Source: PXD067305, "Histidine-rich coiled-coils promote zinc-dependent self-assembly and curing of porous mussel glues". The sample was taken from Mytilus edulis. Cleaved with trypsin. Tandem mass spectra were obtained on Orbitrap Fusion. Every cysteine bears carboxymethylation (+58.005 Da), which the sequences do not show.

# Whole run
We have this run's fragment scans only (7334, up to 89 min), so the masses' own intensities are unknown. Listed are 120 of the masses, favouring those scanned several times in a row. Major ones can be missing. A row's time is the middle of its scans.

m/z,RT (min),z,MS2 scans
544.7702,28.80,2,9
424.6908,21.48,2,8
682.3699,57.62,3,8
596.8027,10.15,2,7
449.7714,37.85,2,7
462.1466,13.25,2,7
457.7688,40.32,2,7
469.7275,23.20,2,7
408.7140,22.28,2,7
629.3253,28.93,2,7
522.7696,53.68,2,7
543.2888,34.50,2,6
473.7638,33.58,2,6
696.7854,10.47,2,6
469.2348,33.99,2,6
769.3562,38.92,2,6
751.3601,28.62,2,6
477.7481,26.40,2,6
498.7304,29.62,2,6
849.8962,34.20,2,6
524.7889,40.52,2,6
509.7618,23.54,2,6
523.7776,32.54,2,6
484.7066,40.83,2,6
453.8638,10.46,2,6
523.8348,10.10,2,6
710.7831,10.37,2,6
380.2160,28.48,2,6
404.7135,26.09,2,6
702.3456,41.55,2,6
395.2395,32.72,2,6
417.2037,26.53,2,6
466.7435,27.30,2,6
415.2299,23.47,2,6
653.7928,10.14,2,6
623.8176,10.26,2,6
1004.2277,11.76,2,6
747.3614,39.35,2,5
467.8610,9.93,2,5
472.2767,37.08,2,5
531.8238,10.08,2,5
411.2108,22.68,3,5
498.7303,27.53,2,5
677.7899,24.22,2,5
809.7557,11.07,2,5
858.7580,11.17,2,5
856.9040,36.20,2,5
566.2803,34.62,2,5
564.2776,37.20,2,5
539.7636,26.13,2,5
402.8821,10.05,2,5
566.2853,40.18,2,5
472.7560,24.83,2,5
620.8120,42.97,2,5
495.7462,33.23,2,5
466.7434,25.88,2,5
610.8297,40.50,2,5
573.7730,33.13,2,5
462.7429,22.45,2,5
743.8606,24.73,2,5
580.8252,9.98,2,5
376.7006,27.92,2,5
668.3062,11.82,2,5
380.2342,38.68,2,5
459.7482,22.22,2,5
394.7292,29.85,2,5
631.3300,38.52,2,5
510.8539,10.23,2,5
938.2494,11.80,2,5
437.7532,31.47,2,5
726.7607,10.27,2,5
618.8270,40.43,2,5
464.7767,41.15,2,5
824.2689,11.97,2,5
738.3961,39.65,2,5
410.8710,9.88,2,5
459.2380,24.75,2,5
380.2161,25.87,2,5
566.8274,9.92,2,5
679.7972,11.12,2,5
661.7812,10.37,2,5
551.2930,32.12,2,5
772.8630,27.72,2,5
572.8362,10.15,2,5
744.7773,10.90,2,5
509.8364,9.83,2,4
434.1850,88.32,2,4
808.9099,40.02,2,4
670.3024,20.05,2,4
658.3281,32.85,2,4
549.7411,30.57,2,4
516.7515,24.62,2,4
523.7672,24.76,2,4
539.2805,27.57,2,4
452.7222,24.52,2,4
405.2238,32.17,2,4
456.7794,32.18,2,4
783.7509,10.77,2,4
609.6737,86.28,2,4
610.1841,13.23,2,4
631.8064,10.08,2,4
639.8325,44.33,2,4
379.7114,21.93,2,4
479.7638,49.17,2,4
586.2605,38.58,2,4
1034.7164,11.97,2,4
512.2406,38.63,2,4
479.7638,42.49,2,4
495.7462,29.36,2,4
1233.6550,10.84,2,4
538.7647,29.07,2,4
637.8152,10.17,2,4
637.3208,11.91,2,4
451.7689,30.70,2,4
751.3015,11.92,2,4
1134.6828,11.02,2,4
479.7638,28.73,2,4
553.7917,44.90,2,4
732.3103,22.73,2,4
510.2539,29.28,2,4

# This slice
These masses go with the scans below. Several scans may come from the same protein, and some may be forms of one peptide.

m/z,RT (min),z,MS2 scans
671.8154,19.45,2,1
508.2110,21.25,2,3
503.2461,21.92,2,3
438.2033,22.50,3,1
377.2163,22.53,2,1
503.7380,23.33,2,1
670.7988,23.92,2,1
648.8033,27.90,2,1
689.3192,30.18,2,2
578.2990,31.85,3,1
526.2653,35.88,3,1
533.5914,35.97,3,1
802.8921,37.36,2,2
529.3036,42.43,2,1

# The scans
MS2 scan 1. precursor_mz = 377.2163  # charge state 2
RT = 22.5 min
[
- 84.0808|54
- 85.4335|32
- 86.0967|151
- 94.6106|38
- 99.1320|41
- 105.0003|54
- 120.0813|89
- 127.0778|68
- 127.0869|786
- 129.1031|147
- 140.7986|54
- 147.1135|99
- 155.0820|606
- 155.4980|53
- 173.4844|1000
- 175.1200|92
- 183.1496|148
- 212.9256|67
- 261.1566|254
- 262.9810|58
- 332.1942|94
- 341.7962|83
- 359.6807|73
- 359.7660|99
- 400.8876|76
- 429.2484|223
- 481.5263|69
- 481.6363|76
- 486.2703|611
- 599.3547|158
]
Potential peptides:
  GPIGPAGGK (0.99)
Protein: Nongradient byssal (O76271)
Interpreted peaks: 84.0808 = imm K-NH3; 86.0967 = imm L/I; 127.0869 = a2; 129.1031 = y1-H2O; 147.1135 = y1; 155.0820 = b2; 261.1566 = y3; 332.1942 = y4; 429.2484 = y5; 486.2703 = y6; 599.3547 = y7

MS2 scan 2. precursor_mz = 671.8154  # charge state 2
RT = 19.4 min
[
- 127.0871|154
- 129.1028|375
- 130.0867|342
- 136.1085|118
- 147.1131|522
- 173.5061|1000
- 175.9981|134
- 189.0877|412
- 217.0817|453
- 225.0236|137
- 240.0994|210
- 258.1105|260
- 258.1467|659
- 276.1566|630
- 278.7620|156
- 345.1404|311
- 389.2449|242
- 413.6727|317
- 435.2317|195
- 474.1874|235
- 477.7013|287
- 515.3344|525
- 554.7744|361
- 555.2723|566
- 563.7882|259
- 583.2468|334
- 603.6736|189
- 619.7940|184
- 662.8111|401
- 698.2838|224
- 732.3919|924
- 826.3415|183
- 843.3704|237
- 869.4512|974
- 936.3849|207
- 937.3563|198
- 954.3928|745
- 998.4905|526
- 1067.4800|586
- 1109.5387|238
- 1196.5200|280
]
Potential peptides:
  SEQEHSQQIEK (0.99)
Protein: MYH6_7 (MEDL_36678, A0A8S3SV11)
Interpreted peaks: 129.1028 = y1-H2O; 130.0867 = y1-NH3; 147.1131 = y1; 189.0877 = a2; 217.0817 = b2; 240.0994 = int. EQ-H2O; 258.1105 = int. EQ; 258.1467 = y2-H2O; 276.1566 = y2; 345.1404 = b3; 389.2449 = y3; 413.6727 = b7(2+); 435.2317 = y7(2+); 474.1874 = b4; 477.7013 = b8(2+); 554.7744 = y9-H2O(2+); 555.2723 = y9-NH3(2+); 563.7882 = y9(2+); 619.7940 = y10-NH3(2+); 662.8111 = precursor-H2O(2+); 698.2838 = b6; 732.3919 = y6; 826.3415 = b7; 869.4512 = y7; 936.3849 = b8-H2O; 937.3563 = b8-NH3; 954.3928 = b8; 998.4905 = y8; 1067.4800 = b9; 1109.5387 = y9-NH3; 1196.5200 = b10

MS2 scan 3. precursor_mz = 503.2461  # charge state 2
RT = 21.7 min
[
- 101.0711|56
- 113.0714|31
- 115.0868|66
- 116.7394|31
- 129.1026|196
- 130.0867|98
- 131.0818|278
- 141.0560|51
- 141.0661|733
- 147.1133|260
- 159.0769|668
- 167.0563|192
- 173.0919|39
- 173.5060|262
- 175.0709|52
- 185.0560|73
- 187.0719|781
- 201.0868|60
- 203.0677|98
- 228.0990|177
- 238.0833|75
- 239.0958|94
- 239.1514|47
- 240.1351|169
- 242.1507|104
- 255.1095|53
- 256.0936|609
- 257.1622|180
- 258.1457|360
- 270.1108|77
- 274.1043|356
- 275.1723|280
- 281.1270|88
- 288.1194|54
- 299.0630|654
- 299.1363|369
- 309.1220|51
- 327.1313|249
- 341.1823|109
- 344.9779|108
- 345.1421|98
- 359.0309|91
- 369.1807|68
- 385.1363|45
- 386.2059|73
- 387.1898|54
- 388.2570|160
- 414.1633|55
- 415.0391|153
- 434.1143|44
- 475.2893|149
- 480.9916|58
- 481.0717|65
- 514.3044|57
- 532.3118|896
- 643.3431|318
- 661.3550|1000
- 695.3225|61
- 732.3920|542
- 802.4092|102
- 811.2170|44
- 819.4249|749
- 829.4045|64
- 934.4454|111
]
Potential peptides:
  ADSAEGSLQK (0.99)
Protein: MYH6_7 (MEDL_36678, A0A8S3SV11)
Interpreted peaks: 101.0711 = imm Q; 129.1026 = y1-H2O; 130.0867 = y1-NH3; 147.1133 = y1; 159.0769 = a2; 173.0919 = int. AE-CO; 175.0709 = int. DS-CO; 185.0560 = int. DS-H2O; 187.0719 = b2; 201.0868 = int. AE; 203.0677 = int. DS; 242.1507 = int. LQ; 256.0936 = b3-H2O; 257.1622 = y2-H2O; 258.1457 = y2-NH3; 270.1108 = int. SAE-H2O; 274.1043 = b3; 275.1723 = y2; 288.1194 = int. SAE; 327.1313 = b4-H2O; 345.1421 = b4; 386.2059 = int. GSLQ; 387.1898 = int. EGSL; 388.2570 = y3; 475.2893 = y4; 514.3044 = y5-H2O; 532.3118 = y5; 643.3431 = y6-H2O; 661.3550 = y6; 732.3920 = y7; 819.4249 = y8; 934.4454 = y9

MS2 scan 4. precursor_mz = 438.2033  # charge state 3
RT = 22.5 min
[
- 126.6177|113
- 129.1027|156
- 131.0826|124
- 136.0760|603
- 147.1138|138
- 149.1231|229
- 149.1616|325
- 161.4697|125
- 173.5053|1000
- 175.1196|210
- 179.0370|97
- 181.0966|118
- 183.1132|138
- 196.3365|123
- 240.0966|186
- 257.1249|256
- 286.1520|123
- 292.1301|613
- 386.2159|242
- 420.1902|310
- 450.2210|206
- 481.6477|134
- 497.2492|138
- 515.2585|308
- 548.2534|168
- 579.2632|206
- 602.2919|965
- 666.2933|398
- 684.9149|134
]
Potential peptides:
  YQQQVSEM(+15.99)QR (0.99)
Protein: MYH6_7 (MEDL_36678, A0A8S3SV11)
Interpreted peaks: 136.0760 = imm Y; 175.1196 = y1; 286.1520 = y2-NH3; 292.1301 = b2; 386.2159 = y3-CH4SO; 420.1902 = b3; 450.2210 = y3; 515.2585 = y4-CH4SO; 548.2534 = b4; 579.2632 = y4; 602.2919 = y5-CH4SO; 666.2933 = y5

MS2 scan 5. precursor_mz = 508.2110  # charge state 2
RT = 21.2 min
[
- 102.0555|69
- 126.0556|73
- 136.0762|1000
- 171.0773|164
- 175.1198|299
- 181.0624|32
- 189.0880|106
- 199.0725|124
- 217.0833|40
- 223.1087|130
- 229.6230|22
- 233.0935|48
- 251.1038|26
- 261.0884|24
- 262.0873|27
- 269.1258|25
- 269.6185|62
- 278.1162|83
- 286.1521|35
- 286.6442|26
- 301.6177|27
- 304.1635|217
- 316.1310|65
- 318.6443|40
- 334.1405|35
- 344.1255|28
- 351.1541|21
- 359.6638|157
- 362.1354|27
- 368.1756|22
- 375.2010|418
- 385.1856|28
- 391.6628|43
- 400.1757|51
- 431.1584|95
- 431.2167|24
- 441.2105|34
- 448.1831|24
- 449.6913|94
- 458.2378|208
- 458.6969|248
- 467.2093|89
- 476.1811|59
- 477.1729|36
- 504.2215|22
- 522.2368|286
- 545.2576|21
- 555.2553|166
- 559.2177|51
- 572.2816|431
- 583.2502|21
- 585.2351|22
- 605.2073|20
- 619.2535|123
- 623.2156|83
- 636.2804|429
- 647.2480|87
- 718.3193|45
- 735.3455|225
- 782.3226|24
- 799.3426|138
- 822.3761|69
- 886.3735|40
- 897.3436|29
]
Potential peptides:
  ESYNM(+15.99)AER (0.99)
Protein: MYH6_7 (MEDL_36678, A0A8S3SV11)
Interpreted peaks: 102.0555 = a1; 136.0762 = imm Y; 175.1198 = y1; 189.0880 = a2; 199.0725 = b2-H2O; 217.0833 = b2; 223.1087 = int. SY-CO; 233.0935 = int. SY-H2O; 251.1038 = int. SY; 262.0873 = int. NM(+15.99); 278.1162 = int. YN; 286.1521 = y2-H2O; 286.6442 = y5-CH4SO(2+); 304.1635 = y2; 318.6443 = y5(2+); 362.1354 = b3-H2O; 368.1756 = y6-CH4SO(2+); 375.2010 = y3; 391.6628 = y6-NH3(2+); 400.1757 = y6(2+); 458.2378 = y4-CH4SO; 476.1811 = b4-H2O; 504.2215 = y4-H2O; 522.2368 = y4; 572.2816 = y5-CH4SO; 619.2535 = y5-NH3; 623.2156 = b5-H2O; 636.2804 = y5; 735.3455 = y6-CH4SO; 782.3226 = y6-NH3; 799.3426 = y6; 822.3761 = y7-CH4SO; 886.3735 = y7

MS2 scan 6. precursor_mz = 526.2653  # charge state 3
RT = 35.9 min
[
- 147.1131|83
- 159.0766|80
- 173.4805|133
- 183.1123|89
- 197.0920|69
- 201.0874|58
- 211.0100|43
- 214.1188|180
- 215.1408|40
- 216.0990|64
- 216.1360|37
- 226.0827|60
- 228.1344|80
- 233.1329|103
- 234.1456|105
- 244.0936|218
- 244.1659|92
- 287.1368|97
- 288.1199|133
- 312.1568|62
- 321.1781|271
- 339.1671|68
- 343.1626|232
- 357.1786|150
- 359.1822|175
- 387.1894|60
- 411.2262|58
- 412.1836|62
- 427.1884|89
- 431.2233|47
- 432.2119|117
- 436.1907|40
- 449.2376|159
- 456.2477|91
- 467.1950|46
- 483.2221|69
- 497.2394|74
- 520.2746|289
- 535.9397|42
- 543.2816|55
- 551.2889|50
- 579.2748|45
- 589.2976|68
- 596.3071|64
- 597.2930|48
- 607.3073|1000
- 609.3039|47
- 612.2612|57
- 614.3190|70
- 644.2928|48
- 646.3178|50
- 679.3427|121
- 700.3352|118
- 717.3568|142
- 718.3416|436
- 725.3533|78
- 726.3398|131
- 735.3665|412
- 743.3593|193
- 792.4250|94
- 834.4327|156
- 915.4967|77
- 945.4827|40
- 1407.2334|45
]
Potential peptides:
  VNELSAEVQSAQSSK (0.99)
Protein: MYH6_7 (MEDL_36678, A0A8S3SV11)
Interpreted peaks: 147.1131 = y1; 159.0766 = int. SA; 197.0920 = b2-NH3; 201.0874 = int. AE; 214.1188 = b2; 216.0990 = int. QS; 216.1360 = y2-H2O; 226.0827 = int. NE-H2O; 228.1344 = int. VQ; 234.1456 = y2; 244.0936 = int. NE; 287.1368 = int. QSA; 288.1199 = int. SAE; 321.1781 = y3; 339.1671 = int. NEL-H2O; 343.1626 = b3; 357.1786 = int. NEL; 359.1822 = y7-H2O(2+); 387.1894 = int. SAEV; 431.2233 = y4-H2O; 432.2119 = y4-NH3; 449.2376 = y4; 456.2477 = b4; 520.2746 = y5; 543.2816 = b5; 589.2976 = y6-H2O; 596.3071 = b6-H2O; 597.2930 = b6-NH3; 607.3073 = y6; 609.3039 = y12-NH3(2+); 614.3190 = b6; 717.3568 = y7-H2O; 718.3416 = y7-NH3; 725.3533 = b7-H2O; 726.3398 = b7-NH3; 735.3665 = y7; 743.3593 = b7; 834.4327 = y8

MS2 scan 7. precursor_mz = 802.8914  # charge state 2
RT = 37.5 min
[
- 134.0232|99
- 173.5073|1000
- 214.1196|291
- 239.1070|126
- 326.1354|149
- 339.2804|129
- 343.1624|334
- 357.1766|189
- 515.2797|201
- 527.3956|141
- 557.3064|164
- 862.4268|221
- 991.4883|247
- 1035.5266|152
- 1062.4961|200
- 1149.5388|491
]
Potential peptides:
  VNELSAEVQSAQSS(+27.99)K (0.15)
  VNELSAEVQSAQS(+27.99)SK (0.10)
  VNELSAEVQS(+27.99)AQSSK (0.10)
Protein: MYH6_7 (MEDL_36678, A0A8S3SV11), if the peptide is right
Interpreted peaks (first sequence): 214.1196 = b2; 326.1354 = b3-NH3; 343.1624 = b3; 357.1766 = int. NEL; 862.4268 = y8; 1062.4961 = y10; 1149.5388 = y11

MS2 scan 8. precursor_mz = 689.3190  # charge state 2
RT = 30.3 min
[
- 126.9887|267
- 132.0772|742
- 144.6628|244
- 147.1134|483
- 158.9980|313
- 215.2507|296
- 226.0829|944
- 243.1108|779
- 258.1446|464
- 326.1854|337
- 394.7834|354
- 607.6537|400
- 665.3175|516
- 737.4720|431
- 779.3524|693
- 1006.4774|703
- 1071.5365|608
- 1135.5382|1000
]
Potential peptides:
  NQENLNEM(+15.99)IEK (0.99)
Protein: MYH6_7 (MEDL_36678, A0A8S3SV11)
Interpreted peaks: 147.1134 = y1; 226.0829 = b2-NH3; 243.1108 = b2; 258.1446 = y2-H2O; 665.3175 = y5; 779.3524 = y6; 1006.4774 = y8; 1071.5365 = y9-CH4SO; 1135.5382 = y9

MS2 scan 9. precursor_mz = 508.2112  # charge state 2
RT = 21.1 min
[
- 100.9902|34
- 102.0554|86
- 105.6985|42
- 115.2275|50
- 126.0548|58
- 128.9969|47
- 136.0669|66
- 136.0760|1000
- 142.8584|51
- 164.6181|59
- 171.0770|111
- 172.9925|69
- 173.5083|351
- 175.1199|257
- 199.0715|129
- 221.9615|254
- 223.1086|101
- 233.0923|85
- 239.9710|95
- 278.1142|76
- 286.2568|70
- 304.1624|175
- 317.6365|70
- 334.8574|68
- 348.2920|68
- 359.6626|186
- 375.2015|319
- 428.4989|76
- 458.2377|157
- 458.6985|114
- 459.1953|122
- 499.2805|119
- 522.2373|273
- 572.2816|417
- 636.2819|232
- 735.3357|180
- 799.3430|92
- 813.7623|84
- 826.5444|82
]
The same precursor as scan 5 and at about the same time. The peaks in common include scan 5's y1, y2, y3, y4, y5 and y6.
Potential peptides:
  ESYNM(+15.99)AER (0.99)
Protein: MYH6_7 (MEDL_36678, A0A8S3SV11)
Interpreted peaks: 102.0554 = a1; 136.0760 = imm Y; 175.1199 = y1; 199.0715 = b2-H2O; 278.1142 = int. YN; 304.1624 = y2; 375.2015 = y3; 458.2377 = y4-CH4SO; 522.2373 = y4; 572.2816 = y5-CH4SO; 636.2819 = y5; 799.3430 = y6

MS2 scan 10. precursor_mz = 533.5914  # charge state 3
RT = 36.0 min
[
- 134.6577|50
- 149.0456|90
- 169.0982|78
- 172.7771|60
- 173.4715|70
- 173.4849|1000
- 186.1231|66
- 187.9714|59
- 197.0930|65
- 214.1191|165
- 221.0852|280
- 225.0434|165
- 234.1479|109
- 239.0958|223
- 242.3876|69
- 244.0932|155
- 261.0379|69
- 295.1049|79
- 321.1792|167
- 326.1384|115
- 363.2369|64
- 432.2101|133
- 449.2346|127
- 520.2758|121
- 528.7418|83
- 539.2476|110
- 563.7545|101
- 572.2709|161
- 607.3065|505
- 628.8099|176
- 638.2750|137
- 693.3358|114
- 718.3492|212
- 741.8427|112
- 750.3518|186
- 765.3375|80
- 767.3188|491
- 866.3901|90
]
Relative to scan 6, this peptide measures about 21.98 Da heavier. Recurring here: that scan's b2, y2, y3, y4, y5 and y6. Shifted by that mass: scan 6's b7 to 765.3375.
Potential peptides:
  VNELSAEVQSAQSSK and a sodium ion in place of a proton (+21.982 Da), position not fixed by the fragments (0.90)
Protein: MYH6_7 (MEDL_36678, A0A8S3SV11)
Interpreted peaks: 186.1231 = a2; 197.0930 = b2-NH3; 214.1191 = b2; 234.1479 = y2; 244.0932 = int. NE; 321.1792 = y3; 326.1384 = b3-NH3; 432.2101 = y4-NH3; 449.2346 = y4; 520.2758 = y5; 528.7418 = y10(2+); 563.7545 = y11-NH3(2+); 572.2709 = y11(2+); 607.3065 = y6; 628.8099 = y12(2+); 693.3358 = y13(2+); 718.3492 = y7-NH3; 741.8427 = y14-NH3(2+); 750.3518 = y14(2+); 765.3375 = b7

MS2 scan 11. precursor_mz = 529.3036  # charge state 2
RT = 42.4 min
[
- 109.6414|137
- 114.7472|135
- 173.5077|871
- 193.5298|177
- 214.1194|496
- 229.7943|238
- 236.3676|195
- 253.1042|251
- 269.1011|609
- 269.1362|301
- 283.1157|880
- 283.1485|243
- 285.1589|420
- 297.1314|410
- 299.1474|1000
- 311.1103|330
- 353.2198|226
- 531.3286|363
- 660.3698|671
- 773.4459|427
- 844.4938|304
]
Potential peptides:
  VNALEATLAR (0.90)
Protein: CROCC (MEDL_23925, A0A8S3RK99)
Interpreted peaks: 214.1194 = b2; 285.1589 = b3; 531.3286 = y5; 660.3698 = y6; 844.4938 = y8

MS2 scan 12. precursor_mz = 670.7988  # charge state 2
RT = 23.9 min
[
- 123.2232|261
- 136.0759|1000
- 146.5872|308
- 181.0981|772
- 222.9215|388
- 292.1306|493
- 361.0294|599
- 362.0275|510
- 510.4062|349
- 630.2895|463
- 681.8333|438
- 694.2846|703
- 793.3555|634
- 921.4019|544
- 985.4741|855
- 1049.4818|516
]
Potential peptides:
  YQQQVS(+27.99)EM(+15.99)QR (0.35)
Protein: MYH6_7 (MEDL_36678, A0A8S3SV11), if the peptide is right
Interpreted peaks: 136.0759 = imm Y; 292.1306 = b2; 630.2895 = b5-NH3; 694.2846 = y5; 793.3555 = y6; 985.4741 = y8-CH4SO; 1049.4818 = y8

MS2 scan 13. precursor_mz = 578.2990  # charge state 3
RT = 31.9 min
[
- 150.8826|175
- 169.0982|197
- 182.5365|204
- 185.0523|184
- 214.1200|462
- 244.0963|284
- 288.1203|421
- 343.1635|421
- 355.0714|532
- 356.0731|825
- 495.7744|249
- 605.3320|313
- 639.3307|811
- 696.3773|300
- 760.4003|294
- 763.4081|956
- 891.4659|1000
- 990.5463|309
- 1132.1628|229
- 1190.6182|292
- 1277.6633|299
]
Relative to scan 6, this peptide measures about 156.10 Da heavier. Recurring here: that scan's b2 and b3. Shifted by that mass: scan 6's y4 to 605.3320 (y5 here), y6 to 763.4081 (y7 here), y7 to 891.4659 (y8 here), y8 to 990.5463 (y9 here).
Potential peptides:
  VNELSAEVQSAQSSKR (0.99)
Protein: MYH6_7 (MEDL_36678, A0A8S3SV11)
Interpreted peaks: 214.1200 = b2; 244.0963 = int. NE; 288.1203 = int. SAE; 343.1635 = b3; 495.7744 = y9(2+); 605.3320 = y5; 639.3307 = y12(2+); 760.4003 = y14(2+); 763.4081 = y7; 891.4659 = y8; 990.5463 = y9; 1190.6182 = y11; 1277.6633 = y12

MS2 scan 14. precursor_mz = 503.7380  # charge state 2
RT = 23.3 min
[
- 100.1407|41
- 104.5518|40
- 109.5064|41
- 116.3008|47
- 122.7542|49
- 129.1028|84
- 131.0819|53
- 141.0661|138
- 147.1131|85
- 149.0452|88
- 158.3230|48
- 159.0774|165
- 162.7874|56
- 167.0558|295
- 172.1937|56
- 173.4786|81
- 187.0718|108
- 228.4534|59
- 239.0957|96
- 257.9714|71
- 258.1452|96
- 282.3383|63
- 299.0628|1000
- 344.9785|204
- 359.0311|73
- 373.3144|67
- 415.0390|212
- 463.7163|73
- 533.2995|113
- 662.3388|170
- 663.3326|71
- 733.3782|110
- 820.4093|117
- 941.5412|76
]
Compared with scan 3, the neutral mass is about 0.98 Da heavier. Recurring here: scan 3's b2 and y1. Shifted by that mass: that scan's y5 to 533.2995, y6 to 662.3388, y7 to 733.3782, y8 to 820.4093.
Potential peptides:
  ADSAEGSLQ(+0.98)K (0.95)
Protein: MYH6_7 (MEDL_36678, A0A8S3SV11)
Interpreted peaks: 129.1028 = y1-H2O; 147.1131 = y1; 159.0774 = a2; 187.0718 = b2; 258.1452 = y5-H2O(2+); 533.2995 = y5; 662.3388 = y6; 733.3782 = y7; 820.4093 = y8

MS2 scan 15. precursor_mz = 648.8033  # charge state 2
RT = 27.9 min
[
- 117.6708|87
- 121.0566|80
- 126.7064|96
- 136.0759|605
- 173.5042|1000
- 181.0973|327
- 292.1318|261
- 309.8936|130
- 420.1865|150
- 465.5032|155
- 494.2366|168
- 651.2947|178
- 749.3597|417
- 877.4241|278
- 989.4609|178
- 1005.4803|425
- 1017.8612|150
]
Potential peptides:
  YQQQVSEMQR (0.90)
Protein: MYH6_7 (MEDL_36678, A0A8S3SV11)
Interpreted peaks: 136.0759 = imm Y; 292.1318 = b2; 420.1865 = b3; 494.2366 = y8-H2O(2+); 749.3597 = y6; 877.4241 = y7; 1005.4803 = y8

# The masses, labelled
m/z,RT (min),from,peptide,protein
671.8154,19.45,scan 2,SEQEHSQQIEK,MYH6_7 (A0A8S3SV11)
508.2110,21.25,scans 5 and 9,ESYNM(+15.99)AER,MYH6_7 (A0A8S3SV11)
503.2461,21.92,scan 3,ADSAEGSLQK,MYH6_7 (A0A8S3SV11)
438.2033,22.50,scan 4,YQQQVSEM(+15.99)QR,MYH6_7 (A0A8S3SV11)
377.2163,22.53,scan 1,GPIGPAGGK,Nongradient byssal (O76271)
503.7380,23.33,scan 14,ADSAEGSLQ(+0.98)K,MYH6_7 (A0A8S3SV11)
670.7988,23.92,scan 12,YQQQVS(+27.99)EM(+15.99)QR (only a guess),"MYH6_7 (A0A8S3SV11), if the peptide is right"
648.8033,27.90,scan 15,YQQQVSEMQR,MYH6_7 (A0A8S3SV11)
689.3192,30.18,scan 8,NQENLNEM(+15.99)IEK,MYH6_7 (A0A8S3SV11)
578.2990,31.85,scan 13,VNELSAEVQSAQSSKR,MYH6_7 (A0A8S3SV11)
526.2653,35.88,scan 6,VNELSAEVQSAQSSK,MYH6_7 (A0A8S3SV11)
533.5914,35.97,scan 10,"VNELSAEVQSAQSSK plus a sodium ion in place of a proton (+21.982 Da), site not determined",MYH6_7 (A0A8S3SV11)
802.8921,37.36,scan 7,VNELSAEVQSAQSS(+27.99)K (only a guess),"MYH6_7 (A0A8S3SV11), if the peptide is right"
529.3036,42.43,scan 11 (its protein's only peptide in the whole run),VNALEATLAR,CROCC (A0A8S3RK99) (rests on one peptide)

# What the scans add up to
- Scans 2, 3, 4, 5, 6, 8, 9, 10, 13, 14 and 15: 7 peptides of MYH6_7 (MEDL_36678, A0A8S3SV11). These scans cover residues 1686-1695, 1709-1716, 1753-1768, 1811-1821, 1900-1910 and 1950-1959 of its 2018 residues. Scans 7 and 12 may belong here too.